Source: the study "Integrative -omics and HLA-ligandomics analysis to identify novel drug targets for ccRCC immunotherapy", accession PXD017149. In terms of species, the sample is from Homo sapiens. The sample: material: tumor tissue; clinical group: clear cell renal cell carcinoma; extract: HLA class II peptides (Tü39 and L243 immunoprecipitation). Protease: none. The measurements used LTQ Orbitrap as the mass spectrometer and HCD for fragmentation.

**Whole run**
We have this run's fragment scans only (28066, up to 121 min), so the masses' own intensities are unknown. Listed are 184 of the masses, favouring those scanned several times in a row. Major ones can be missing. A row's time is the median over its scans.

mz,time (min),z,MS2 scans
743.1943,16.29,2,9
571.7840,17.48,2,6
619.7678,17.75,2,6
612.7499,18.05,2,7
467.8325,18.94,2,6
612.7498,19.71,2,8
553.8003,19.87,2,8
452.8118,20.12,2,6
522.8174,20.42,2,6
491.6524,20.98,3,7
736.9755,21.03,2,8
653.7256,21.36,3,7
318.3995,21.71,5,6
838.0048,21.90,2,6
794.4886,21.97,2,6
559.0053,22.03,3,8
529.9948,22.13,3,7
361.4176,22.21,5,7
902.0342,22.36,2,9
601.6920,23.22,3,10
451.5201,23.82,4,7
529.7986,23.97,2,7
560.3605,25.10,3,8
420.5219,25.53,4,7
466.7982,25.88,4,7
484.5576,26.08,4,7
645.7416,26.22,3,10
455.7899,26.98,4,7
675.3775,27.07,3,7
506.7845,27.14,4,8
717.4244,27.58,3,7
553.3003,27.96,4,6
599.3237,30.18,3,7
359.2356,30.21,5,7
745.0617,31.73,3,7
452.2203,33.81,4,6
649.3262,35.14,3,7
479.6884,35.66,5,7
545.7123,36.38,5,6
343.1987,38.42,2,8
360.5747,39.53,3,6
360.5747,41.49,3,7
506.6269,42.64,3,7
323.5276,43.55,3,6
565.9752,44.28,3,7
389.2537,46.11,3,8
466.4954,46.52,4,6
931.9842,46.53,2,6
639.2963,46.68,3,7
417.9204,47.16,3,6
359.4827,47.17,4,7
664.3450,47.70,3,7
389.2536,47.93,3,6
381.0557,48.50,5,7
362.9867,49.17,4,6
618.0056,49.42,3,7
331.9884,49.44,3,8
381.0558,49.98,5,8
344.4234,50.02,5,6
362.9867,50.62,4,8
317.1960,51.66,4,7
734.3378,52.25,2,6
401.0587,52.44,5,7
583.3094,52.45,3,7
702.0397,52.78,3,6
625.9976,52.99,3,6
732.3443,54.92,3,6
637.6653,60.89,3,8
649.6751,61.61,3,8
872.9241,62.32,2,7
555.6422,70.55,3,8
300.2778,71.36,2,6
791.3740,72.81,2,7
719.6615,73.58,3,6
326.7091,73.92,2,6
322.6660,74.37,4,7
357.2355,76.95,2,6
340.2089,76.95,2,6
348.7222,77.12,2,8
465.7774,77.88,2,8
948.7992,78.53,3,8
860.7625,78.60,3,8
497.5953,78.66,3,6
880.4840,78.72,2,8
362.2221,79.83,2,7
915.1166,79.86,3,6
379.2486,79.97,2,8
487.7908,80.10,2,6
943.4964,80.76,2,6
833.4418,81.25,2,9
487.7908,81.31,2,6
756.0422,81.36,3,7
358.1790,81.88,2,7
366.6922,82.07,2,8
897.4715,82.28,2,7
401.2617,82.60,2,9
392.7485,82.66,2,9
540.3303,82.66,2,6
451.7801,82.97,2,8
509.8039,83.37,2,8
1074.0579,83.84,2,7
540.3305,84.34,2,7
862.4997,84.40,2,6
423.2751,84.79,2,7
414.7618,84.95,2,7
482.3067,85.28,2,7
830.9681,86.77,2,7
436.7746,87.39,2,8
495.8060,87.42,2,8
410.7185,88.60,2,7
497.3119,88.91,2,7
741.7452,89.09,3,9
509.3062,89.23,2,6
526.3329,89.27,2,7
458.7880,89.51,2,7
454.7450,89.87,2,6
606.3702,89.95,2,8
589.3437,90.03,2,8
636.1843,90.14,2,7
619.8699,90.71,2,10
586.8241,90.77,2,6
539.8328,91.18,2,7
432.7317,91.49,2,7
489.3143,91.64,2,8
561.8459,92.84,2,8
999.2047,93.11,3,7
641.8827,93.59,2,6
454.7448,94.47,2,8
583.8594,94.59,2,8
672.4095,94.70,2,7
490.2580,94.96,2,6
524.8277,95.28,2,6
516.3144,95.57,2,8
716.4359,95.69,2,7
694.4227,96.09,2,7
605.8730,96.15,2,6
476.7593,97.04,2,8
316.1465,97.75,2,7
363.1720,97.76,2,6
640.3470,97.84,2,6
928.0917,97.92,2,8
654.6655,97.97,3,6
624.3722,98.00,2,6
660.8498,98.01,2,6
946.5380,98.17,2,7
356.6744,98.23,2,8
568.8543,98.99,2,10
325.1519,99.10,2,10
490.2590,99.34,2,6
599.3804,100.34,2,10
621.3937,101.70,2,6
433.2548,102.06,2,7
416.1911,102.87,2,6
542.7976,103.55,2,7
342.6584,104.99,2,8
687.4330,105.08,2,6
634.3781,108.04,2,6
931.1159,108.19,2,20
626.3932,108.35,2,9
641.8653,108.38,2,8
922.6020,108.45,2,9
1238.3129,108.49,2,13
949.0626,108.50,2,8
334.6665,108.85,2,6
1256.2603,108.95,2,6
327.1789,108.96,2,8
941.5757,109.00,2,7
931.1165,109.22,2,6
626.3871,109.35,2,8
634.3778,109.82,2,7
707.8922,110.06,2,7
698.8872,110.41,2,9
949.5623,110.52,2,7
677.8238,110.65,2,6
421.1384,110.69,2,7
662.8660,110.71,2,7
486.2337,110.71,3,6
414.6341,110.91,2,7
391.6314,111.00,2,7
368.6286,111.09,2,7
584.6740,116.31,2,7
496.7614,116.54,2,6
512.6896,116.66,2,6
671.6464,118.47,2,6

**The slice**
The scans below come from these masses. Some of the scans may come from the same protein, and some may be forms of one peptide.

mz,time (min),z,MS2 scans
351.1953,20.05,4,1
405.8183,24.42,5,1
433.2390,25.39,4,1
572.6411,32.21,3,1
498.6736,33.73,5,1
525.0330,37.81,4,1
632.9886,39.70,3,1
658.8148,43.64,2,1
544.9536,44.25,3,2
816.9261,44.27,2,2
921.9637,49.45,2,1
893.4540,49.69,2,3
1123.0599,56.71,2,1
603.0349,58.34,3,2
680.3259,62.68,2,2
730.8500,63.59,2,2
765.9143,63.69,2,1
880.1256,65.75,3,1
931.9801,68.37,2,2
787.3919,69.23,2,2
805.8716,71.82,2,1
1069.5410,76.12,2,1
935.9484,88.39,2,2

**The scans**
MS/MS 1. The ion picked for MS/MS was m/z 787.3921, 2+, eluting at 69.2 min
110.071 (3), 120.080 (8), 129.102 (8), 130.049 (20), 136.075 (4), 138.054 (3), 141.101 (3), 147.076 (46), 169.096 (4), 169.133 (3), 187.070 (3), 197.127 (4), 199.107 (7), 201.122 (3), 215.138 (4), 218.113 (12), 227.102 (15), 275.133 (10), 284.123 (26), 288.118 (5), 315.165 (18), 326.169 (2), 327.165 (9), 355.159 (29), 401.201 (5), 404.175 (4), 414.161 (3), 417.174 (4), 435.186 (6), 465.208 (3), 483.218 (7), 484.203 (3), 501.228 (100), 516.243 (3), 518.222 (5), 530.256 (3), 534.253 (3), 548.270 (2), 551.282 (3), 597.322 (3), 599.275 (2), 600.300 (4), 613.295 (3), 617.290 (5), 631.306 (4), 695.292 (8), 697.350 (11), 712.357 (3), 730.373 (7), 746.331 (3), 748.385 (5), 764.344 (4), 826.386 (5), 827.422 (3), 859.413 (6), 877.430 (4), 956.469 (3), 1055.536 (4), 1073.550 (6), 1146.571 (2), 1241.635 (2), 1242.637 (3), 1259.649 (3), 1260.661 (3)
Suggested sequence: LTGEFTVEPVPEGAQ (99%)
From: Basement membrane-specific heparan sulfate proteoglycan core protein (HSPG2, P98160)
Assignments: 147.08 -> y1 | 218.11 -> y2 | 275.13 -> y3 | 404.18 -> y4 | 501.23 -> y5 | 600.30 -> y6 | 697.35 -> y7 | 826.39 -> y8 | 215.14 -> b2 | 401.20 -> b4 | 548.27 -> b5 | 748.39 -> b7 | 877.43 -> b8 | 1073.55 -> b10 | 130.05 -> y1-NH3 | 483.22 -> y5-H2O | 484.20 -> y5-NH3 | 197.13 -> b2-H2O | 530.26 -> b5-H2O | 631.31 -> b6-H2O | 730.37 -> b7-H2O | 859.41 -> b8-H2O | 956.47 -> b9-H2O | 1055.54 -> b10-H2O | 187.07 -> int. GE | 199.11 -> int. EP-CO | 201.12 -> int. TV | 227.10 -> int. EP | 284.12 -> int. PEG | 288.12 -> int. TGE | 326.17 -> int. VEP | 355.16 -> int. PEGA | 435.19 -> int. TGEF | 551.28 -> int. PVPEGA | 120.08 -> immonium F

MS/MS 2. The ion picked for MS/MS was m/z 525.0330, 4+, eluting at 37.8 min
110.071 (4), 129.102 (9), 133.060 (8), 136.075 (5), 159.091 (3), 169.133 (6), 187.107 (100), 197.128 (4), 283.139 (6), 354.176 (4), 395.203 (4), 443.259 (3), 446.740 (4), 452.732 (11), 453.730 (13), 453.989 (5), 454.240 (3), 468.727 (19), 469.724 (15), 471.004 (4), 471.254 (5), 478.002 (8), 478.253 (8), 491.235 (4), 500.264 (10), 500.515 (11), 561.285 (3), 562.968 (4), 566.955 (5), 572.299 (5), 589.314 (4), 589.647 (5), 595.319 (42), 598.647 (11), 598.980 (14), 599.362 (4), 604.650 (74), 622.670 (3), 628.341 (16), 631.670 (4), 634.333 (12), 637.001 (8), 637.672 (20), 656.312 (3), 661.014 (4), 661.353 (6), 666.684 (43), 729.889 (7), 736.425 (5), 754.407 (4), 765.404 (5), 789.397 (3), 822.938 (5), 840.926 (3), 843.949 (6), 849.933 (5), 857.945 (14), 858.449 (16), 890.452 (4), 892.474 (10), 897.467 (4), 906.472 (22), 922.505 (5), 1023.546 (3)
Suggested sequence: VPGQAHAQVTWHKRGGSLPA (90%)
From: Basement membrane-specific heparan sulfate proteoglycan core protein (HSPG2, P98160)
Assignments: 187.11 -> y2 | 754.41 -> y14++ | 822.94 -> y15++ | 858.45 -> y16++ | 634.33 -> y18+++ | 666.68 -> y19+++ | 500.26 -> y19++++ | 197.13 -> b2 | 789.40 -> b8 | 395.20 -> b8++ | 637.67 -> b18+++ | 890.45 -> b17-H2O++ | 169.13 -> a2 | 283.14 -> int. PGQ | 354.18 -> int. PGQA | 491.24 -> int. PGQAH | 110.07 -> immonium H | 159.09 -> immonium W | 500.52 -> y19++++ 13C

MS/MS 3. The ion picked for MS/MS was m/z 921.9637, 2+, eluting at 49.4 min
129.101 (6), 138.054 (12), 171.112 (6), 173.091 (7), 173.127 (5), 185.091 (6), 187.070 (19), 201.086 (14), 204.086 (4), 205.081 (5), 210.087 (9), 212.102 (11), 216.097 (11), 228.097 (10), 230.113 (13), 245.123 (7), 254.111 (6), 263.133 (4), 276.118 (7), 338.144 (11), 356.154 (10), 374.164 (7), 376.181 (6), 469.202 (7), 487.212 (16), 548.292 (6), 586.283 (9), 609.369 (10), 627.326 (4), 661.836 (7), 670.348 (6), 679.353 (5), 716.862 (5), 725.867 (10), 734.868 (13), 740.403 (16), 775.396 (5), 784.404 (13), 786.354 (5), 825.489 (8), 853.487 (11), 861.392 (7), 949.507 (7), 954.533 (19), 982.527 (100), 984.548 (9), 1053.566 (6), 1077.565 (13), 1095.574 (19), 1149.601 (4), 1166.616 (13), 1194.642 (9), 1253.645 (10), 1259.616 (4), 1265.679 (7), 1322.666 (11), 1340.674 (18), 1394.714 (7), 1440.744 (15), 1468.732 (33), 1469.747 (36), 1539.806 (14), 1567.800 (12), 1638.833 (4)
Suggested sequence: GSTQPIRIEPSSSQVAEG (99%)
From: Basement membrane-specific heparan sulfate proteoglycan core protein (HSPG2, P98160)
Assignments: 205.08 -> y2 | 276.12 -> y3 | 861.39 -> y9 | 1259.62 -> y12 | 1469.75 -> y14 | 374.16 -> b4 | 740.40 -> b7 | 853.49 -> b8 | 982.53 -> b9 | 1166.62 -> b11 | 1253.65 -> b12 | 627.33 -> b12++ | 1340.67 -> b13 | 1468.73 -> b14 | 734.87 -> b14++ | 1567.80 -> b15 | 784.40 -> b15++ | 1638.83 -> b16 | 187.07 -> y2-H2O | 228.10 -> b3-H2O | 356.15 -> b4-H2O | 1322.67 -> b13-H2O | 661.84 -> b13-H2O++ | 725.87 -> b14-H2O++ | 775.40 -> b15-H2O++ | 825.49 -> a8 | 954.53 -> a9 | 1440.74 -> a14 | 1539.81 -> a15 | 171.11 -> int. VA | 173.09 -> int. AE-CO | 185.09 -> int. PS | 201.09 -> int. AE | 212.10 -> int. TQ-H2O | 216.10 -> int. SQ | 230.11 -> int. TQ | 487.21 -> int. PSSSQ | 586.28 -> int. PSSSQV | 609.37 -> int. PIRIE

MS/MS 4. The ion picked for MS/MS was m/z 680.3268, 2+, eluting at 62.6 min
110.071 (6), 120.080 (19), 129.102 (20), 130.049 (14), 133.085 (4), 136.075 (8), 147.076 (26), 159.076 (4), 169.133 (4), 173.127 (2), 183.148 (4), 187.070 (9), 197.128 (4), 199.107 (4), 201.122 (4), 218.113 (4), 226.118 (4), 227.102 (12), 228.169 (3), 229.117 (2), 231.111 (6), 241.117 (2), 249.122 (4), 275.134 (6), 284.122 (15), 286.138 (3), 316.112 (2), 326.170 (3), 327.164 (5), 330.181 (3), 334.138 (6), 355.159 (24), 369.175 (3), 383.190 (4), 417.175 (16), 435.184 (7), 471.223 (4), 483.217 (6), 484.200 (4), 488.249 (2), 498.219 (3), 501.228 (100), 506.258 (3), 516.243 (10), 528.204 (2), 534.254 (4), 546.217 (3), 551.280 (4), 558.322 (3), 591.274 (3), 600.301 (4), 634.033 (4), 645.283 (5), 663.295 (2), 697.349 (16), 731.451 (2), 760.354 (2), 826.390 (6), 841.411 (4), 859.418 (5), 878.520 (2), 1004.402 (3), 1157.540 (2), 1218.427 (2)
Against scan 1, this peptide measures about 214.13 Da lighter. Recurring here: scan 1's y1, y2, y3, y5, y6, y7 and y8. Shifted by that mass: that scan's b4 to 187.07 (b2 here), b5 to 334.14 (b3 here), b7 to 534.25 (b5 here), b8 to 663.30 (b6 here), b10 to 859.42 (b8 here).
Suggested sequence: GEFTVEPVPEGAQ (99%)
From: Basement membrane-specific heparan sulfate proteoglycan core protein (HSPG2, P98160)
Assignments: 147.08 -> y1 | 218.11 -> y2 | 275.13 -> y3 | 501.23 -> y5 | 600.30 -> y6 | 697.35 -> y7 | 826.39 -> y8 | 187.07 -> b2 | 334.14 -> b3 | 435.18 -> b4 | 534.25 -> b5 | 663.30 -> b6 | 760.35 -> b7 | 859.42 -> b8 | 130.05 -> y1-NH3 | 483.22 -> y5-H2O | 484.20 -> y5-NH3 | 417.18 -> b4-H2O | 516.24 -> b5-H2O | 645.28 -> b6-H2O | 841.41 -> b8-H2O | 159.08 -> a2 | 506.26 -> a5 | 169.13 -> int. PV-CO | 173.13 -> int. TV-CO | 197.13 -> int. PV | 199.11 -> int. EP-CO | 201.12 -> int. TV | 227.10 -> int. EP | 229.12 -> int. VE | 231.11 -> int. FT-H2O | 249.12 -> int. FT | 284.12 -> int. PEG | 326.17 -> int. VEP | 355.16 -> int. PEGA | 383.19 -> int. VPEG | 551.28 -> int. PVPEGA | 120.08 -> immonium F

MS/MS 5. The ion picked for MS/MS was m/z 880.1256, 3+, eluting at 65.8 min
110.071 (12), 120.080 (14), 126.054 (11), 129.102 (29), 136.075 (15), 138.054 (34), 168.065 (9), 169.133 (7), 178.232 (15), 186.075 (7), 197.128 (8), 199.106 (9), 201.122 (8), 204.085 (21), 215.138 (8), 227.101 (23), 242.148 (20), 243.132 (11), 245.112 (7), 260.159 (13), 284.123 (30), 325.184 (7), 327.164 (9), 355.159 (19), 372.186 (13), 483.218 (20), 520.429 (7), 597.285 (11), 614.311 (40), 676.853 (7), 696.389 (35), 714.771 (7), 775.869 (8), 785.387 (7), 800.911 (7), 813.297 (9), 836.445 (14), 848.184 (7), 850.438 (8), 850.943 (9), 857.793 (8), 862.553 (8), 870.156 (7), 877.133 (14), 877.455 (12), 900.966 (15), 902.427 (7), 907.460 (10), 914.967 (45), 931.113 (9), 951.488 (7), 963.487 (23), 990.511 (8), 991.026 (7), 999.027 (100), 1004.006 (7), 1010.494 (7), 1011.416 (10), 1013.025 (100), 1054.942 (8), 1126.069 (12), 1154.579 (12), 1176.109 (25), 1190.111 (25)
Suggested sequence: VNPQRNSRLTGEFTVEPVPEGAQL (90%)
From: Basement membrane-specific heparan sulfate proteoglycan core protein (HSPG2, P98160)
Assignments: 260.16 -> y2 | 614.31 -> y6 | 676.85 -> b12++ | 800.91 -> b14++ | 850.44 -> b15++ | 914.97 -> b16++ | 963.49 -> b17++ | 1013.03 -> b18++ | 1126.07 -> b20++ | 1154.58 -> b21++ | 1190.11 -> b22++ | 242.15 -> y2-H2O | 243.13 -> y2-NH3 | 597.29 -> y6-NH3 | 1004.01 -> b18-H2O++ | 284.12 -> int. PEG | 355.16 -> int. PEGA | 483.22 -> int. PEGAQ | 120.08 -> immonium F | 850.94 -> b15++ 13C

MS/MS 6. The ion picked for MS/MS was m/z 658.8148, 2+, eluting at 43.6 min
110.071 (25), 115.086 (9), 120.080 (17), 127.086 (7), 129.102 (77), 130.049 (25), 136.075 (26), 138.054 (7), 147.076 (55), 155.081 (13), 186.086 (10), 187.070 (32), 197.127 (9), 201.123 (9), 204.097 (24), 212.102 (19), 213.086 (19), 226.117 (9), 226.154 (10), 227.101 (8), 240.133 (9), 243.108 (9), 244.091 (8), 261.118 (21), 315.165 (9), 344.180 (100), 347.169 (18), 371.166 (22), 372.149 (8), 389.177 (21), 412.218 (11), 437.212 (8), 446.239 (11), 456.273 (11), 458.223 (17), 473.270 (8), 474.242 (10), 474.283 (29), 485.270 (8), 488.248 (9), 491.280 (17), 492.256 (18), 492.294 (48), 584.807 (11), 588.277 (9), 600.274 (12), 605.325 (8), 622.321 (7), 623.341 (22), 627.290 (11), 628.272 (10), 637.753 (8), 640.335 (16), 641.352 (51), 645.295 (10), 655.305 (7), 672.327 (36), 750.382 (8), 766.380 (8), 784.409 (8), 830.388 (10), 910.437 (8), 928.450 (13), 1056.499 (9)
Suggested sequence: GPGYVGNPSVQGGQ (99%)
From: Basement membrane-specific heparan sulfate proteoglycan core protein (HSPG2, P98160)
Assignments: 147.08 -> y1 | 204.10 -> y2 | 261.12 -> y3 | 389.18 -> y4 | 488.25 -> y5 | 672.33 -> y7 | 155.08 -> b2 | 212.10 -> b3 | 645.30 -> b7 | 928.45 -> b10 | 1056.50 -> b11 | 130.05 -> y1-NH3 | 186.09 -> y2-H2O | 187.07 -> y2-NH3 | 243.11 -> y3-H2O | 244.09 -> y3-NH3 | 371.17 -> y4-H2O | 372.15 -> y4-NH3 | 655.31 -> y7-NH3 | 627.29 -> b7-H2O | 628.27 -> b7-NH3 | 910.44 -> b10-H2O | 127.09 -> a2 | 315.17 -> int. SVQ | 412.22 -> int. PSVQ | 588.28 -> int. PGYVGN | 136.08 -> immonium Y

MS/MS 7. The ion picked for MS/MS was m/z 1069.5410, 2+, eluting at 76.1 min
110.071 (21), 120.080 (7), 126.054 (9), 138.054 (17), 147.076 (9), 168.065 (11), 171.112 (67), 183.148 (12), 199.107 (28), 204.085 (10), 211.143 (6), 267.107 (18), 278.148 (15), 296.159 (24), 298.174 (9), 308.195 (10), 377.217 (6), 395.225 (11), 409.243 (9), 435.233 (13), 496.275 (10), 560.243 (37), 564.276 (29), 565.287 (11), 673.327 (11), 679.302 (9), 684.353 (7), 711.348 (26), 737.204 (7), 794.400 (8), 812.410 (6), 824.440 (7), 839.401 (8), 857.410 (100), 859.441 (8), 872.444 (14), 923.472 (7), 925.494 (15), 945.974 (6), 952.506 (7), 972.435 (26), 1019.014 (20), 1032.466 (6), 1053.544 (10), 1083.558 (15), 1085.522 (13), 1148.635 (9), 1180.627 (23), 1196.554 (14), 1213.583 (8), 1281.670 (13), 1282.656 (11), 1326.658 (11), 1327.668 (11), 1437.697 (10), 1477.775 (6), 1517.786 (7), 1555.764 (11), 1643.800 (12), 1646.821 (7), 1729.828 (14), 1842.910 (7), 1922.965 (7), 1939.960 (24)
Suggested sequence: TPPLSSTQLQIDPSLHEFQ (99%)
From: Basement membrane-specific heparan sulfate proteoglycan core protein (HSPG2, P98160)
Assignments: 147.08 -> y1 | 560.24 -> y4 | 673.33 -> y5 | 857.41 -> y7 | 972.44 -> y8 | 1085.52 -> y9 | 1213.58 -> y10 | 1326.66 -> y11 | 1555.76 -> y13 | 1729.83 -> y15 | 1842.91 -> y16 | 1939.96 -> y17 | 1019.01 -> y18++ | 199.11 -> b2 | 296.16 -> b3 | 409.24 -> b4 | 496.28 -> b5 | 684.35 -> b7 | 812.41 -> b8 | 925.49 -> b9 | 1053.54 -> b10 | 1281.67 -> b12 | 839.40 -> y7-H2O | 1196.55 -> y10-NH3 | 1437.70 -> y12-NH3 | 278.15 -> b3-H2O | 794.40 -> b8-H2O | 1148.64 -> b11-H2O | 171.11 -> a2 | 183.15 -> int. PL-CO | 211.14 -> int. PL | 267.11 -> int. HE | 298.17 -> int. PLS | 308.20 -> int. PPL | 395.23 -> int. PPLS | 435.23 -> int. PSLH | 564.28 -> int. PSLHE | 110.07 -> immonium H | 120.08 -> immonium F | 1327.67 -> y11 13C

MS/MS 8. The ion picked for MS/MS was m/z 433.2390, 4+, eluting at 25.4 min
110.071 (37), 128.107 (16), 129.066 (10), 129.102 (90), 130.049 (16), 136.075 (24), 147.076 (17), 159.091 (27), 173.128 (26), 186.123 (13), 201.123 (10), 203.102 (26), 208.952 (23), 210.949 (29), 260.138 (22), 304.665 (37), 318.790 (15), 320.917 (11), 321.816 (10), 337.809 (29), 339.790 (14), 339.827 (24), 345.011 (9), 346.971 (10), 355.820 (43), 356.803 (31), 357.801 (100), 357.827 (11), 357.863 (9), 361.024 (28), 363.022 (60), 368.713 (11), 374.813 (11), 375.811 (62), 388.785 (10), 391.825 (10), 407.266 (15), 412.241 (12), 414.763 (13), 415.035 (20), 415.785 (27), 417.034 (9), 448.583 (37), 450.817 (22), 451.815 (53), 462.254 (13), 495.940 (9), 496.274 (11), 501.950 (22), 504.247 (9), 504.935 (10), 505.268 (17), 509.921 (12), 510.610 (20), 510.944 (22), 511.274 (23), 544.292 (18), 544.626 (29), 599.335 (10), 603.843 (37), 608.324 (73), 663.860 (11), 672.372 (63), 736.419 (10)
Suggested sequence: VTWHKRGGSLPARHQ (99%)
From: Basement membrane-specific heparan sulfate proteoglycan core protein (HSPG2, P98160)
Assignments: 147.08 -> y1 | 511.27 -> y4 | 608.32 -> y5 | 304.67 -> y5++ | 603.84 -> y11++ | 672.37 -> y12++ | 448.58 -> y12+++ | 510.61 -> y13+++ | 544.29 -> y14+++ | 201.12 -> b2 | 505.27 -> b9++ | 129.07 -> y1-H2O | 130.05 -> y1-NH3 | 663.86 -> y12-NH3++ | 173.13 -> a2 | 462.25 -> int. PARH | 110.07 -> immonium H | 159.09 -> immonium W | 510.94 -> y13+++ 13C | 544.63 -> y14+++ 13C

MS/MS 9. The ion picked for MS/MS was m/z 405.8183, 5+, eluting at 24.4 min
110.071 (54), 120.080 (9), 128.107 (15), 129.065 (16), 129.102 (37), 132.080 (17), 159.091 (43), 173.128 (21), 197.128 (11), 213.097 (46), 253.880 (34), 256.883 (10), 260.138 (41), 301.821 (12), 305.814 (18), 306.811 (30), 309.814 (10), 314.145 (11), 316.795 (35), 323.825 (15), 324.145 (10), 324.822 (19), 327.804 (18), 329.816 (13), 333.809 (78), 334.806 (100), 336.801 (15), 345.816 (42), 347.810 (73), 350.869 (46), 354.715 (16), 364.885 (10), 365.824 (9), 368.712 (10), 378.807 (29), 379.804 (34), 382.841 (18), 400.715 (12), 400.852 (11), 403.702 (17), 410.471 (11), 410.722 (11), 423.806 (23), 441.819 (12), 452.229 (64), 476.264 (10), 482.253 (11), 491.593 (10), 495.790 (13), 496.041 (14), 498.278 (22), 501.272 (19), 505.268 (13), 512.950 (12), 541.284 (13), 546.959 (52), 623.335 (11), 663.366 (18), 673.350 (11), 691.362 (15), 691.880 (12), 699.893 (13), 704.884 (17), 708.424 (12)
Against scan 8, this peptide measures about 295.13 Da heavier. The peaks in common include that scan's b9++. Shifted by that mass, divided by the ion's charge: scan 8's y5++ to 452.23 (y8++ here), y12+++ to 546.96 (y15+++ here).
Suggested sequence: VTWHKRGGSLPARHQTHG (90%)
From: Basement membrane-specific heparan sulfate proteoglycan core protein (HSPG2, P98160)
Assignments: 213.10 -> y2 | 314.15 -> y3 | 403.70 -> y7++ | 452.23 -> y8++ | 301.82 -> y8+++ | 501.27 -> y14+++ | 546.96 -> y15+++ | 505.27 -> b9++ | 173.13 -> a2 | 691.36 -> int. PARHQT | 110.07 -> immonium H | 159.09 -> immonium W

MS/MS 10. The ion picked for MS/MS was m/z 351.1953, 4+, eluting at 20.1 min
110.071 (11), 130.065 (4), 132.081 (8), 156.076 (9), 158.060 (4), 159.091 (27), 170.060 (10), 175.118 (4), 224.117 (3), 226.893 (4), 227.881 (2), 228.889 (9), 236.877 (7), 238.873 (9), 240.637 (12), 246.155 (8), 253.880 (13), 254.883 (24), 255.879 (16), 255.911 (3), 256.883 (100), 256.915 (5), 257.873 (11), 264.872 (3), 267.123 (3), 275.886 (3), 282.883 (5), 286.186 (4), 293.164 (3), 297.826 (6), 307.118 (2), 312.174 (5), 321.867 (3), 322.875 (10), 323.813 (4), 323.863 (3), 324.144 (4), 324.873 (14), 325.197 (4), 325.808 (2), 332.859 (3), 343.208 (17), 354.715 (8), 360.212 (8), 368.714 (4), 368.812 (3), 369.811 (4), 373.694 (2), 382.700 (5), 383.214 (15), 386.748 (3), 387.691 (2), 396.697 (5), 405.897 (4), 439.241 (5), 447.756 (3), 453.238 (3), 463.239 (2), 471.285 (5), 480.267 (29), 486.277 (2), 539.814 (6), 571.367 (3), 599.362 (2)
Suggested sequence: WHKRGGSLPARH (99%)
From: Basement membrane-specific heparan sulfate proteoglycan core protein (HSPG2, P98160)
Assignments: 156.08 -> y1 | 312.17 -> y2 | 383.21 -> y3 | 480.27 -> y4 | 240.64 -> y4++ | 539.81 -> y10++ | 360.21 -> y10+++ | 405.90 -> y11+++ | 324.14 -> b2 | 463.24 -> y4-NH3 | 396.70 -> b7-NH3++ | 453.24 -> b8-NH3++ | 325.20 -> int. PAR | 110.07 -> immonium H | 159.09 -> immonium W

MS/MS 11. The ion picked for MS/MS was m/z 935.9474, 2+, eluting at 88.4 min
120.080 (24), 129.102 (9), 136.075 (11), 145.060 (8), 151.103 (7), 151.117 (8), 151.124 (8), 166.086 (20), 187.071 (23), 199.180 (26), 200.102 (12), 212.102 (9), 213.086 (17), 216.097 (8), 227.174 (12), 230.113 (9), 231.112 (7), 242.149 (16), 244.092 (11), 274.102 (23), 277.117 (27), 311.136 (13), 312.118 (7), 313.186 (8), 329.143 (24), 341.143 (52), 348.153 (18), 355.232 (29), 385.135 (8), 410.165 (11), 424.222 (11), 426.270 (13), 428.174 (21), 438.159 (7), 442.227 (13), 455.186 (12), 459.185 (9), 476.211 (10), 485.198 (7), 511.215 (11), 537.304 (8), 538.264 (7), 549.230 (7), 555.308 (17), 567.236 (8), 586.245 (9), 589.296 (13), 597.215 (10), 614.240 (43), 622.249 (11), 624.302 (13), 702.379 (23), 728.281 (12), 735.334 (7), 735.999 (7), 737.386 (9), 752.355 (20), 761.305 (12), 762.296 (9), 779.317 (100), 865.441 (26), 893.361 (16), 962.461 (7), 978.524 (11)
Suggested sequence: IIQAEFYLNPDQSGEF (99%)
From: HLA class II histocompatibility antigen, DR alpha chain (HLA-DRA, P01903)
Assignments: 166.09 -> y1 | 567.24 -> y5 | 779.32 -> y7 | 893.36 -> y8 | 227.17 -> b2 | 355.23 -> b3 | 426.27 -> b4 | 555.31 -> b5 | 702.38 -> b6 | 865.44 -> b7 | 978.52 -> b8 | 277.12 -> y2-H2O | 549.23 -> y5-H2O | 761.31 -> y7-H2O | 762.30 -> y7-NH3 | 537.30 -> b5-H2O | 199.18 -> a2 | 145.06 -> int. SG | 187.07 -> int. GE | 200.10 -> int. QA | 212.10 -> int. NP | 213.09 -> int. PD | 216.10 -> int. QS | 242.15 -> int. IQ | 244.09 -> int. DQ | 274.10 -> int. SGE | 311.14 -> int. FY | 313.19 -> int. IQA | 329.14 -> int. QAE | 341.14 -> int. PDQ | 348.15 -> int. AEF | 424.22 -> int. FYL | 428.17 -> int. PDQS | 442.23 -> int. IQAE | 455.19 -> int. NPDQ | 476.21 -> int. QAEF | 485.20 -> int. PDQSG | 511.22 -> int. AEFY | 538.26 -> int. FYLN | 614.24 -> int. PDQSGE | 120.08 -> immonium F | 136.08 -> immonium Y

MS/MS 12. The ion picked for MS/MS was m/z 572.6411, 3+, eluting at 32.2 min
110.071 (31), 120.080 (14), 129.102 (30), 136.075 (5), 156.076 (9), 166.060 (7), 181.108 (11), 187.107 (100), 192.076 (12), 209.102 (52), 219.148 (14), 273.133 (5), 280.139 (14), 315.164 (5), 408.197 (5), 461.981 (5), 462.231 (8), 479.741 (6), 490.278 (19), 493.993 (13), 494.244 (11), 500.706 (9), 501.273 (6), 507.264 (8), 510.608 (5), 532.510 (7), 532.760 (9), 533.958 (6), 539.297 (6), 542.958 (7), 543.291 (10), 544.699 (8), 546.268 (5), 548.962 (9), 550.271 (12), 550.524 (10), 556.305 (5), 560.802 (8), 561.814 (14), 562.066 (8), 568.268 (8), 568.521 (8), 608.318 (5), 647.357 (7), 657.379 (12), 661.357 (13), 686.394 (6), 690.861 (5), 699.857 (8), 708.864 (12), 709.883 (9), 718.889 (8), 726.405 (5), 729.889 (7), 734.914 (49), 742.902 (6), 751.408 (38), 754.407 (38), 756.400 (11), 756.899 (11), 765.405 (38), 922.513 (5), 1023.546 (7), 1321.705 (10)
Against scan 2, the neutral mass is about 381.20 Da lighter. Recurring here: scan 2's y2 and y14++. Shifted by that mass: that scan's b8 to 408.20 (b4 here).
Suggested sequence: AHAQVTWHKRGGSLPA (99%)
From: Basement membrane-specific heparan sulfate proteoglycan core protein (HSPG2, P98160)
Assignments: 187.11 -> y2 | 922.51 -> y9 | 718.89 -> y13++ | 754.41 -> y14++ | 548.96 -> y15+++ | 209.10 -> b2 | 280.14 -> b3 | 408.20 -> b4 | 507.26 -> b5 | 608.32 -> b6 | 708.86 -> b13++ | 765.41 -> b14++ | 709.88 -> y13-H2O++ | 699.86 -> b13-H2O++ | 756.40 -> b14-H2O++ | 756.90 -> b14-NH3++ | 181.11 -> a2 | 315.16 -> int. GGSL | 110.07 -> immonium H

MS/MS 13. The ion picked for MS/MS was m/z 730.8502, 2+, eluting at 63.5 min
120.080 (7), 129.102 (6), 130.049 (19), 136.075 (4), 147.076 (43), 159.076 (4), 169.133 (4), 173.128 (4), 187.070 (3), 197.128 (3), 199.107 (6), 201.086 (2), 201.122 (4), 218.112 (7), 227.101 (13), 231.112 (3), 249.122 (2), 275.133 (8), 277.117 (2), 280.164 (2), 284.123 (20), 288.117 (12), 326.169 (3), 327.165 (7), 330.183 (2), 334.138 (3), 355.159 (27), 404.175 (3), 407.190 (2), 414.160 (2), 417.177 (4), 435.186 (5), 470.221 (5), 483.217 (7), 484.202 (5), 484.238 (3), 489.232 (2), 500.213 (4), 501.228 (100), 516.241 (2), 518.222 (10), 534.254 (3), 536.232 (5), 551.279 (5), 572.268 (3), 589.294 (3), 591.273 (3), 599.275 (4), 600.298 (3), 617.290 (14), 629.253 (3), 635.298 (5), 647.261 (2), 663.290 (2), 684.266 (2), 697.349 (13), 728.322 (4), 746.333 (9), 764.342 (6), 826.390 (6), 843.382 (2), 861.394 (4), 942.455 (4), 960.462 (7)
Against scan 4, the neutral mass is about 101.05 Da heavier. Recurring here: scan 4's y1, y2, y3, y5, y6, y7 and y8. Shifted by that mass: that scan's b2 to 288.12 (b3 here), b3 to 435.19 (b4 here), b4 to 536.23 (b5 here), b5 to 635.30 (b6 here), b6 to 764.34 (b7 here).
Suggested sequence: TGEFTVEPVPEGAQ (99%)
From: Basement membrane-specific heparan sulfate proteoglycan core protein (HSPG2, P98160)
Assignments: 147.08 -> y1 | 218.11 -> y2 | 275.13 -> y3 | 404.18 -> y4 | 501.23 -> y5 | 600.30 -> y6 | 697.35 -> y7 | 826.39 -> y8 | 159.08 -> b2 | 288.12 -> b3 | 435.19 -> b4 | 536.23 -> b5 | 635.30 -> b6 | 764.34 -> b7 | 861.39 -> b8 | 960.46 -> b9 | 130.05 -> y1-NH3 | 201.09 -> y2-NH3 | 483.22 -> y5-H2O | 484.20 -> y5-NH3 | 417.18 -> b4-H2O | 518.22 -> b5-H2O | 617.29 -> b6-H2O | 746.33 -> b7-H2O | 843.38 -> b8-H2O | 942.46 -> b9-H2O | 407.19 -> a4 | 169.13 -> int. PV-CO | 173.13 -> int. TV-CO | 187.07 -> int. GE | 197.13 -> int. PV | 199.11 -> int. EP-CO | 201.12 -> int. TV | 227.10 -> int. EP | 231.11 -> int. FT-H2O | 249.12 -> int. FT | 277.12 -> int. EF | 284.12 -> int. PEG | 326.17 -> int. VEP | 334.14 -> int. GEF | 355.16 -> int. PEGA | 551.28 -> int. PVPEGA | 120.08 -> immonium F

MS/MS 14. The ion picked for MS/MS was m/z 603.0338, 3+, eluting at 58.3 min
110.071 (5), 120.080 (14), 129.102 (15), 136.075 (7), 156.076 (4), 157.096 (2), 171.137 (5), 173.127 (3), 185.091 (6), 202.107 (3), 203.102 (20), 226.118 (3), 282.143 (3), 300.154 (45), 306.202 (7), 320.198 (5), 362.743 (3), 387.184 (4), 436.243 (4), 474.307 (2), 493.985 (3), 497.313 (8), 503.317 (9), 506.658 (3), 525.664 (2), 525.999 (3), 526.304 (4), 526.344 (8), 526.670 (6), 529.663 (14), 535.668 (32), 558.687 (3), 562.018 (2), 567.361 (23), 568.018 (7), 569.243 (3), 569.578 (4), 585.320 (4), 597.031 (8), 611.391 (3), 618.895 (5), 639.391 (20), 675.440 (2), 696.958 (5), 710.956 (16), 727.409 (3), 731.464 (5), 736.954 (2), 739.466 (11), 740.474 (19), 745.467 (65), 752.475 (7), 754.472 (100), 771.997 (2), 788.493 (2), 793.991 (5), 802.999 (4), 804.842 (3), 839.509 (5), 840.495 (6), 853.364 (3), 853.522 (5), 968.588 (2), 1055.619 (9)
Suggested sequence: AIRGQILSKLRLASPPS (99%)
From: Transforming growth factor beta-1 proprotein (TGFB1, P01137)
Assignments: 203.10 -> y2 | 300.15 -> y3 | 387.18 -> y4 | 727.41 -> y7 | 840.50 -> y8 | 968.59 -> y9 | 1055.62 -> y10 | 526.30 -> b5 | 639.39 -> b6 | 320.20 -> b6++ | 752.48 -> b7 | 839.51 -> b8 | 618.90 -> b11++ | 675.44 -> b12++ | 710.96 -> b13++ | 754.47 -> b14++ | 803.00 -> b15++ | 185.09 -> y2-H2O | 282.14 -> y3-H2O | 745.47 -> b14-H2O++ | 793.99 -> b15-H2O++ | 597.03 -> precursor-H2O+++

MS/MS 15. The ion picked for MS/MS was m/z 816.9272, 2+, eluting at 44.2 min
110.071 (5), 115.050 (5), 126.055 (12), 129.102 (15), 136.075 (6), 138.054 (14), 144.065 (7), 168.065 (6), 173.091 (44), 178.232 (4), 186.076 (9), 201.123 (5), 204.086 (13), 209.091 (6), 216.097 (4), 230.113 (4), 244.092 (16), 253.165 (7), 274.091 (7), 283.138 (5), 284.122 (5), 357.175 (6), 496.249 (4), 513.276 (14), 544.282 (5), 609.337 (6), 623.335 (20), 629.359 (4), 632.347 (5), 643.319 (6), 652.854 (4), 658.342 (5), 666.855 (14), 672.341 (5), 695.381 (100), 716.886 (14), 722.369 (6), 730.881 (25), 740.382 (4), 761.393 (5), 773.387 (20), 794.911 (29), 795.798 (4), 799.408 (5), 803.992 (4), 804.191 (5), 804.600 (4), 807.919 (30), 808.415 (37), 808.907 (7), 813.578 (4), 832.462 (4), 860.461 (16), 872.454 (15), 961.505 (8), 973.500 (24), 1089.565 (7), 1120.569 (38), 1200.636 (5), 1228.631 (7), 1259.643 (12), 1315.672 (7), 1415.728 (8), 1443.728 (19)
Suggested sequence: GGELRFTVTQRSQPG (99%)
From: Basement membrane-specific heparan sulfate proteoglycan core protein (HSPG2, P98160)
Assignments: 173.09 -> y2 | 544.28 -> y5 | 672.34 -> y6 | 773.39 -> y7 | 872.45 -> y8 | 973.50 -> y9 | 1120.57 -> y10 | 695.38 -> y12++ | 115.05 -> b2 | 244.09 -> b3 | 357.18 -> b4 | 513.28 -> b5 | 761.39 -> b7 | 860.46 -> b8 | 961.51 -> b9 | 1089.57 -> b10 | 623.34 -> b11++ | 666.86 -> b12++ | 730.88 -> b13++ | 283.14 -> y3-H2O | 284.12 -> y3-NH3 | 1259.64 -> y11-NH3 | 496.25 -> b5-NH3 | 643.32 -> b6-NH3 | 1228.63 -> b11-NH3 | 1315.67 -> b12-NH3 | 658.34 -> b12-NH3++ | 1443.73 -> b13-NH3 | 722.37 -> b13-NH3++ | 216.10 -> a3 | 832.46 -> a8 | 807.92 -> precursor-H2O++ | 808.42 -> precursor-NH3++ | 201.12 -> int. TV | 230.11 -> int. TQ

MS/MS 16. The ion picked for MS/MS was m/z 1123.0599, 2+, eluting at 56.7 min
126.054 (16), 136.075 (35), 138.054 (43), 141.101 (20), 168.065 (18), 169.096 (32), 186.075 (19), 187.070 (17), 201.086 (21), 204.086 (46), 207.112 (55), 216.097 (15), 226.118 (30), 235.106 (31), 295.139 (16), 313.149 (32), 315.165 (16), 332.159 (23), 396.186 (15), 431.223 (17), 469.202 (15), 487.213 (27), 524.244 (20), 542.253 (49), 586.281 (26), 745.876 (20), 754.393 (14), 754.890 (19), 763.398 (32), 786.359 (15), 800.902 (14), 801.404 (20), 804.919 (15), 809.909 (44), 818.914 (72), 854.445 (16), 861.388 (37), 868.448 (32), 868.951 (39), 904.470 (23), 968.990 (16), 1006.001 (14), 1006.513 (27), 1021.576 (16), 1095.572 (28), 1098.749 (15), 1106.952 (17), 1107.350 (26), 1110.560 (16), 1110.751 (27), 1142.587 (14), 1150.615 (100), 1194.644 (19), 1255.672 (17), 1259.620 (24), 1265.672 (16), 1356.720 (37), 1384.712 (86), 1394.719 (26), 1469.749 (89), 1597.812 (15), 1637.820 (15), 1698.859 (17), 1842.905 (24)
Against scan 3, this peptide measures about 402.19 Da heavier. Recurring here: that scan's y9, y12 and y14. Moved by the same mass: scan 3's b7 to 1142.59 (b11 here), b8 to 1255.67 (b12 here), b9 to 1384.71 (b13 here).
Suggested sequence: AYPAGSTQPIRIEPSSSQVAEG (90%)
From: Basement membrane-specific heparan sulfate proteoglycan core protein (HSPG2, P98160)
Assignments: 861.39 -> y9 | 1259.62 -> y12 | 1469.75 -> y14 | 1597.81 -> y15 | 1698.86 -> y16 | 1842.91 -> y18 | 1006.00 -> y20++ | 235.11 -> b2 | 332.16 -> b3 | 1142.59 -> b11 | 1255.67 -> b12 | 1384.71 -> b13 | 187.07 -> y2-H2O | 1637.82 -> b16-H2O | 207.11 -> a2 | 1356.72 -> a13 | 216.10 -> int. AGS | 226.12 -> int. PAG | 313.15 -> int. PAGS | 315.17 -> int. SQV | 487.21 -> int. PSSSQ | 542.25 -> int. PAGSTQ | 586.28 -> int. PSSSQV | 136.08 -> immonium Y

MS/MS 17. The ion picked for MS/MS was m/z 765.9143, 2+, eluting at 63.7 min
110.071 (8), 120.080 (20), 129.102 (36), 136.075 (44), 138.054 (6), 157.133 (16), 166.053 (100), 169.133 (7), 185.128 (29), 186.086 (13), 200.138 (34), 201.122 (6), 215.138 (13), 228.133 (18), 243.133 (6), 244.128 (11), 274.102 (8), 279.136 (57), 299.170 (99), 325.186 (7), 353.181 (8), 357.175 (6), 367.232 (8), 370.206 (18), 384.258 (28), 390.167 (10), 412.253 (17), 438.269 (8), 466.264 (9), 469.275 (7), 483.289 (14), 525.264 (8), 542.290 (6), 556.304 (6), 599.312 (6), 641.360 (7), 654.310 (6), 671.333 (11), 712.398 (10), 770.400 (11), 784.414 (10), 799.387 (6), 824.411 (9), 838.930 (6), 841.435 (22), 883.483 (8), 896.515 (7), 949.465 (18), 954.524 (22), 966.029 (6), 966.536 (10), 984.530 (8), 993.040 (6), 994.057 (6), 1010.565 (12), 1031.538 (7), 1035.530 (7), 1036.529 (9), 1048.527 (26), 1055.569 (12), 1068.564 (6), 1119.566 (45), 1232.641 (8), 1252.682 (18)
Suggested sequence: LANIAVDKANLEIM[+15.9949] (99%)
From: HLA class II histocompatibility antigen, DR alpha chain (HLA-DRA, P01903)
Assignments: 166.05 -> y1 | 279.14 -> y2 | 949.47 -> y8 | 1048.53 -> y9 | 1119.57 -> y10 | 1232.64 -> y11 | 185.13 -> b2 | 299.17 -> b3 | 412.25 -> b4 | 483.29 -> b5 | 896.52 -> b9 | 1010.57 -> b10 | 1252.68 -> b12 | 215.14 -> y2-CH4SO | 390.17 -> y3-H2O | 984.53 -> y9-CH4SO | 1055.57 -> y10-CH4SO | 466.26 -> b5-NH3 | 157.13 -> a2 | 384.26 -> a4 | 186.09 -> int. AN | 200.14 -> int. KA | 228.13 -> int. NI | 243.13 -> int. LE | 244.13 -> int. DK | 357.18 -> int. NLE | 370.21 -> int. ANIA

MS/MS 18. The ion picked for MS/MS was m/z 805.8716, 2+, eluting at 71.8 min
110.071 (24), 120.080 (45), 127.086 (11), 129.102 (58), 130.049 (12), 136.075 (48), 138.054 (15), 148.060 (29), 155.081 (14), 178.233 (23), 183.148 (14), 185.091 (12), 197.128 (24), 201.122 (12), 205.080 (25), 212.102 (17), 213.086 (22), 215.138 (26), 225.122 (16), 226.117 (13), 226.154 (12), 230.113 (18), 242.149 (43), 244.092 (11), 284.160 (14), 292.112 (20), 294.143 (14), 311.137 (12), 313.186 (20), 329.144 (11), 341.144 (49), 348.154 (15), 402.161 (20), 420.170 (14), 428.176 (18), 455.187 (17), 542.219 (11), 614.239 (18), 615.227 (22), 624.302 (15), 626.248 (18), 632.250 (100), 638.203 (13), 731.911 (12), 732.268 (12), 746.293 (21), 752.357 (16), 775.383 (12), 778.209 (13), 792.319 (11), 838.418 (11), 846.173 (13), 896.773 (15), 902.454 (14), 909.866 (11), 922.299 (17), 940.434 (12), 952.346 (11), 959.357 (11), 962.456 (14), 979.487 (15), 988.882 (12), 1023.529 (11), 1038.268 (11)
Suggested sequence: IQAEFYLNPDQSGE (99%)
From: HLA class II histocompatibility antigen, DR alpha chain (HLA-DRA, P01903)
Assignments: 148.06 -> y1 | 205.08 -> y2 | 292.11 -> y3 | 420.17 -> y4 | 632.25 -> y6 | 746.29 -> y7 | 242.15 -> b2 | 313.19 -> b3 | 752.36 -> b6 | 979.49 -> b8 | 130.05 -> y1-H2O | 402.16 -> y4-H2O | 614.24 -> y6-H2O | 615.23 -> y6-NH3 | 225.12 -> b2-NH3 | 962.46 -> b8-NH3 | 185.09 -> int. PD-CO | 212.10 -> int. NP | 213.09 -> int. PD | 244.09 -> int. DQ | 311.14 -> int. FY | 329.14 -> int. QAE | 341.14 -> int. PDQ | 348.15 -> int. AEF | 428.18 -> int. PDQS | 455.19 -> int. NPDQ | 120.08 -> immonium F | 136.08 -> immonium Y

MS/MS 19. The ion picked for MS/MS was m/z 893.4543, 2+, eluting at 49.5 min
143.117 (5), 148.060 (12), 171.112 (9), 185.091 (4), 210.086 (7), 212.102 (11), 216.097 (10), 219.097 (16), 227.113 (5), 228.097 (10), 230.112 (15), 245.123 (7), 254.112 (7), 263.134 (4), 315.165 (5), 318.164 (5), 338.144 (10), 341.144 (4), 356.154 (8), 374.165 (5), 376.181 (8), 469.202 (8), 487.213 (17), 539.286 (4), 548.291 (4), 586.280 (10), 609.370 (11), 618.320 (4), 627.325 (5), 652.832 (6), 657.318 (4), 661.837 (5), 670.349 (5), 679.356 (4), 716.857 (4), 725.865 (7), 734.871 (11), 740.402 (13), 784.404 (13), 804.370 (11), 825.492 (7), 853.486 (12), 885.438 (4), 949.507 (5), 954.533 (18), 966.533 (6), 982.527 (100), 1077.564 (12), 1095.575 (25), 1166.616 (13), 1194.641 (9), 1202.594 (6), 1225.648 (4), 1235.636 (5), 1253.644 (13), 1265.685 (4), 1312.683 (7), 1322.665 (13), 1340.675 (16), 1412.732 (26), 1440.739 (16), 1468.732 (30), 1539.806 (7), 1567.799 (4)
Relative to scan 3, this peptide measures about 57.02 Da lighter. Recurring here: that scan's b11, b12, b12++, b13, b14, b14++, b15 and b15++. Moved by the same mass: scan 3's y2 to 148.06 (y1 here), y3 to 219.10 (y2 here), y9 to 804.37 (y8 here), y12 to 1202.59 (y11 here), y14 to 1412.73 (y13 here).
Suggested sequence: GSTQPIRIEPSSSQVAE (99%)
From: Basement membrane-specific heparan sulfate proteoglycan core protein (HSPG2, P98160)
Assignments: 148.06 -> y1 | 219.10 -> y2 | 318.16 -> y3 | 804.37 -> y8 | 1202.59 -> y11 | 1412.73 -> y13 | 374.17 -> b4 | 740.40 -> b7 | 853.49 -> b8 | 982.53 -> b9 | 1166.62 -> b11 | 1253.64 -> b12 | 627.33 -> b12++ | 1340.68 -> b13 | 1468.73 -> b14 | 734.87 -> b14++ | 1567.80 -> b15 | 784.40 -> b15++ | 228.10 -> b3-H2O | 356.15 -> b4-H2O | 1235.64 -> b12-H2O | 618.32 -> b12-H2O++ | 1322.67 -> b13-H2O | 661.84 -> b13-H2O++ | 725.87 -> b14-H2O++ | 825.49 -> a8 | 954.53 -> a9 | 1225.65 -> a12 | 1312.68 -> a13 | 1440.74 -> a14 | 1539.81 -> a15 | 143.12 -> int. VA-CO | 171.11 -> int. VA | 185.09 -> int. PS | 212.10 -> int. TQ-H2O | 216.10 -> int. SQ | 230.11 -> int. TQ | 315.17 -> int. SQV | 487.21 -> int. PSSSQ | 586.28 -> int. PSSSQV | 609.37 -> int. PIRIE

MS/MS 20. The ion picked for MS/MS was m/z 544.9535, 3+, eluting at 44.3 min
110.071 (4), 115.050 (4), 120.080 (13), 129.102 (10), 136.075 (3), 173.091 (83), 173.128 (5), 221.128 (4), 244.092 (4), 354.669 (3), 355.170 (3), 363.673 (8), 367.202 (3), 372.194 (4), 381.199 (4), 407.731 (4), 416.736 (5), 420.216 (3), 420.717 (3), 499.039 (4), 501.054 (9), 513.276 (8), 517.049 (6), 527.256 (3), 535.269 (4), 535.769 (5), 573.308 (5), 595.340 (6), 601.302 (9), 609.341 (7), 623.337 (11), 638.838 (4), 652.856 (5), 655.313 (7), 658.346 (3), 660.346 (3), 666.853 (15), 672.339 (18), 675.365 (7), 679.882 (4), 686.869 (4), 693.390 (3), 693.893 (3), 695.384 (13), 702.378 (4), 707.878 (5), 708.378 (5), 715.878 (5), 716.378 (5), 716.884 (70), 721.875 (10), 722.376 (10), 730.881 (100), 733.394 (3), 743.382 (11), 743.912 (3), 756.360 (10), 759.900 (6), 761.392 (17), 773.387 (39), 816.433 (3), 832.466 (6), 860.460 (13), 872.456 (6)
Same neutral mass as scan 15, in a different charge state and at about the same time. The peaks in common include scan 15's b11++, b12++, b13++, y2, y6, y7, y8 and y12++.
Suggested sequence: GGELRFTVTQRSQPG (99%)
From: Basement membrane-specific heparan sulfate proteoglycan core protein (HSPG2, P98160)
Assignments: 173.09 -> y2 | 672.34 -> y6 | 773.39 -> y7 | 872.46 -> y8 | 638.84 -> y11++ | 695.38 -> y12++ | 759.90 -> y13++ | 115.05 -> b2 | 244.09 -> b3 | 513.28 -> b5 | 660.35 -> b6 | 761.39 -> b7 | 381.20 -> b7++ | 860.46 -> b8 | 623.34 -> b11++ | 666.85 -> b12++ | 730.88 -> b13++ | 527.26 -> y5-NH3 | 655.31 -> y6-NH3 | 756.36 -> y7-NH3 | 686.87 -> y12-NH3++ | 743.38 -> b7-H2O | 372.19 -> b7-H2O++ | 658.35 -> b12-NH3++ | 721.88 -> b13-H2O++ | 733.39 -> a7 | 832.47 -> a8 | 120.08 -> immonium F | 722.38 -> b13-H2O++ 13C

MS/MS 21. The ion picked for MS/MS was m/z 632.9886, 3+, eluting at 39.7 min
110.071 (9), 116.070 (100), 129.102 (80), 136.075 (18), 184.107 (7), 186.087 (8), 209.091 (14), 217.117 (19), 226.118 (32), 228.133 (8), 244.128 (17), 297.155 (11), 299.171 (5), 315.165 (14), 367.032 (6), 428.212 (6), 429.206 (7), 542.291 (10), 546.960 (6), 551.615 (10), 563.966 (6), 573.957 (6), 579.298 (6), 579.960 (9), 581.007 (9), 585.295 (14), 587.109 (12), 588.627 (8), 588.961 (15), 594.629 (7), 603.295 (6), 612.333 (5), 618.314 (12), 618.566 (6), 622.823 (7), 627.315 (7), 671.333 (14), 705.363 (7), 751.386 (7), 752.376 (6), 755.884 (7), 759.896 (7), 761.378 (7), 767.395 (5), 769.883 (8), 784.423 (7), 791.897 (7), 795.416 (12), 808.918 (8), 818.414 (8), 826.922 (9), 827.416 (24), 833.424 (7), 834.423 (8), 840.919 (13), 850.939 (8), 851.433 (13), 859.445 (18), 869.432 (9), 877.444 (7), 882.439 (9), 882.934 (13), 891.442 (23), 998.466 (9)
Suggested sequence: DKANLEIM[+15.9949]TKRSNYTP (99%)
From: HLA class II histocompatibility antigen, DR alpha chain (HLA-DRA, P01903)
Assignments: 116.07 -> y1 | 217.12 -> y2 | 791.90 -> y13++ | 827.42 -> y14++ | 244.13 -> b2 | 315.17 -> b3 | 429.21 -> b4 | 542.29 -> b5 | 671.33 -> b6 | 784.42 -> b7 | 840.92 -> b14++ | 891.44 -> b15++ | 759.90 -> y13-CH4SO++ | 795.42 -> y14-CH4SO++ | 818.41 -> y14-H2O++ | 226.12 -> b2-H2O | 297.16 -> b3-H2O | 767.40 -> b7-NH3 | 882.44 -> b15-H2O++ | 882.93 -> b15-NH3++ | 627.32 -> precursor-NH3+++ | 186.09 -> int. AN | 228.13 -> int. NL | 299.17 -> int. ANL | 428.21 -> int. ANLE | 136.08 -> immonium Y

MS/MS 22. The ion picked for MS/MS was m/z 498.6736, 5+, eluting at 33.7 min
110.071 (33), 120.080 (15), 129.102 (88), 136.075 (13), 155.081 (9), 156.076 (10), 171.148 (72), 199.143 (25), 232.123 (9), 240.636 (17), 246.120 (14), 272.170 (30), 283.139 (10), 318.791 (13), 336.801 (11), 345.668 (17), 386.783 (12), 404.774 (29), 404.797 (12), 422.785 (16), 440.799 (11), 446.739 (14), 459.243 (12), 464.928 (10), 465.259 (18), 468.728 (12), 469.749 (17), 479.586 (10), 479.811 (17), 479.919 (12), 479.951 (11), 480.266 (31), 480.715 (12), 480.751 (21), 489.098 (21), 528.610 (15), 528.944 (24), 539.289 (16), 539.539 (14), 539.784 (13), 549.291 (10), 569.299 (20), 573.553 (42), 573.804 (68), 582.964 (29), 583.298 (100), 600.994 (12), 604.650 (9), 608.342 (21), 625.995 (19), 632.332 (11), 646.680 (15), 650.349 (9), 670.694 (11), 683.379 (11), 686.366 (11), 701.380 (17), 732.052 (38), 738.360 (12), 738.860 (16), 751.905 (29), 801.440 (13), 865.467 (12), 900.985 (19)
Relative to scan 10, this peptide measures about 1087.58 Da heavier. Shared peaks include scan 10's y1, y4 and y4++.
Suggested sequence: VVPGQAHAQVTWHKRGGSLPARH (99%)
From: Basement membrane-specific heparan sulfate proteoglycan core protein (HSPG2, P98160)
Assignments: 156.08 -> y1 | 480.27 -> y4 | 240.64 -> y4++ | 608.34 -> y11++ | 701.38 -> y12++ | 751.91 -> y13++ | 801.44 -> y14++ | 865.47 -> y15++ | 900.99 -> y16++ | 600.99 -> y16+++ | 646.68 -> y17+++ | 732.05 -> y20+++ | 199.14 -> b2 | 670.69 -> b19+++ | 232.12 -> y4-NH3++ | 171.15 -> a2 | 283.14 -> int. PGQ | 110.07 -> immonium H

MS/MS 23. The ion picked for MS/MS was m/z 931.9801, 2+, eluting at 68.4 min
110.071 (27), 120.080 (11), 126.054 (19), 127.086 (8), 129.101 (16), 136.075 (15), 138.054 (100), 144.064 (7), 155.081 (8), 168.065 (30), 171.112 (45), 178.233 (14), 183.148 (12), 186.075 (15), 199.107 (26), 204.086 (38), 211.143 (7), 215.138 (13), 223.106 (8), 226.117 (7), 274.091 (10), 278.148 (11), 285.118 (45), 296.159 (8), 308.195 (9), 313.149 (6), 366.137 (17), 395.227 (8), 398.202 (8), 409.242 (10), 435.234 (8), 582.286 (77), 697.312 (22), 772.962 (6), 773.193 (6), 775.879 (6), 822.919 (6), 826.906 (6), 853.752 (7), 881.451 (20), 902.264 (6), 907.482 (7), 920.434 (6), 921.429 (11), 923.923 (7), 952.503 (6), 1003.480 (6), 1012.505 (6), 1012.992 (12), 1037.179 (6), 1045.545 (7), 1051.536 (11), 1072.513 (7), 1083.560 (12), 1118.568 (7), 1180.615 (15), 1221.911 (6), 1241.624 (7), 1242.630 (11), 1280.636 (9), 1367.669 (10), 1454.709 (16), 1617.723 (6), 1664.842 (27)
Against scan 7, the neutral mass is about 275.12 Da lighter. Shared peaks include scan 7's b2, b3 and b4. Moved by the same mass: scan 7's y4 to 285.12 (y2 here), y5 to 398.20 (y3 here), y7 to 582.29 (y5 here), y8 to 697.31 (y6 here), y11 to 1051.54 (y9 here).
Suggested sequence: TPPLSSTQLQIDPSLHE (99%)
From: Basement membrane-specific heparan sulfate proteoglycan core protein (HSPG2, P98160)
Assignments: 285.12 -> y2 | 398.20 -> y3 | 582.29 -> y5 | 697.31 -> y6 | 1051.54 -> y9 | 1280.64 -> y11 | 1367.67 -> y12 | 1454.71 -> y13 | 1664.84 -> y15 | 881.45 -> y16++ | 199.11 -> b2 | 296.16 -> b3 | 409.24 -> b4 | 920.43 -> y8-H2O | 921.43 -> y8-NH3 | 775.88 -> y14-NH3++ | 278.15 -> b3-H2O | 907.48 -> b9-H2O | 171.11 -> a2 | 183.15 -> int. PL-CO | 211.14 -> int. PL | 308.20 -> int. PPL | 395.23 -> int. PPLS | 435.23 -> int. PSLH | 110.07 -> immonium H

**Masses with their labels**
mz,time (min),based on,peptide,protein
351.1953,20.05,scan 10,WHKRGGSLPARH,HSPG2
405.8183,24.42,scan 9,VTWHKRGGSLPARHQTHG,HSPG2
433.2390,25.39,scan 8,VTWHKRGGSLPARHQ,HSPG2
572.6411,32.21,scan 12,AHAQVTWHKRGGSLPA,HSPG2
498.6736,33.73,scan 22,VVPGQAHAQVTWHKRGGSLPARH,HSPG2
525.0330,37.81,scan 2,VPGQAHAQVTWHKRGGSLPA,HSPG2
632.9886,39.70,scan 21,DKANLEIM[+15.9949]TKRSNYTP,HLA-DRA
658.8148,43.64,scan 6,GPGYVGNPSVQGGQ,HSPG2
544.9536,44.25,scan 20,GGELRFTVTQRSQPG,HSPG2
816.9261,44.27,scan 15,GGELRFTVTQRSQPG,HSPG2
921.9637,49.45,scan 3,GSTQPIRIEPSSSQVAEG,HSPG2
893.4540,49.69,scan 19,GSTQPIRIEPSSSQVAE,HSPG2
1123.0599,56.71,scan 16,AYPAGSTQPIRIEPSSSQVAEG,HSPG2
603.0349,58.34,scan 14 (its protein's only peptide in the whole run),AIRGQILSKLRLASPPS,TGFB1 (rests on one peptide)
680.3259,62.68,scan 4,GEFTVEPVPEGAQ,HSPG2
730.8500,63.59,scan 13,TGEFTVEPVPEGAQ,HSPG2
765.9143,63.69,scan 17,LANIAVDKANLEIM[+15.9949],HLA-DRA
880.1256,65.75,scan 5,VNPQRNSRLTGEFTVEPVPEGAQL,HSPG2
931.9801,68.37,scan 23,TPPLSSTQLQIDPSLHE,HSPG2
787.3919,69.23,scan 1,LTGEFTVEPVPEGAQ,HSPG2
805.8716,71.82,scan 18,IQAEFYLNPDQSGE,HLA-DRA
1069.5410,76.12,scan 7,TPPLSSTQLQIDPSLHEFQ,HSPG2
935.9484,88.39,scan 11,IIQAEFYLNPDQSGEF,HLA-DRA

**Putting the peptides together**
- Scans 1, 2, 3, 4, 5, 6, 7, 8, 9, 10, 12, 13, 15, 16, 19, 20, 22 and 23: 17 peptides of Basement membrane-specific heparan sulfate proteoglycan core protein (HSPG2, P98160). These scans cover residues 563-581, 1006-1020, 1359-1382, 1654-1667, 2174-2200 and 2334-2355 of its 4391 residues.
- Scans 11, 17, 18 and 21: 4 peptides of HLA class II histocompatibility antigen, DR alpha chain (HLA-DRA, P01903). These scans cover residues 32-47 and 85-106 of its 254 residues.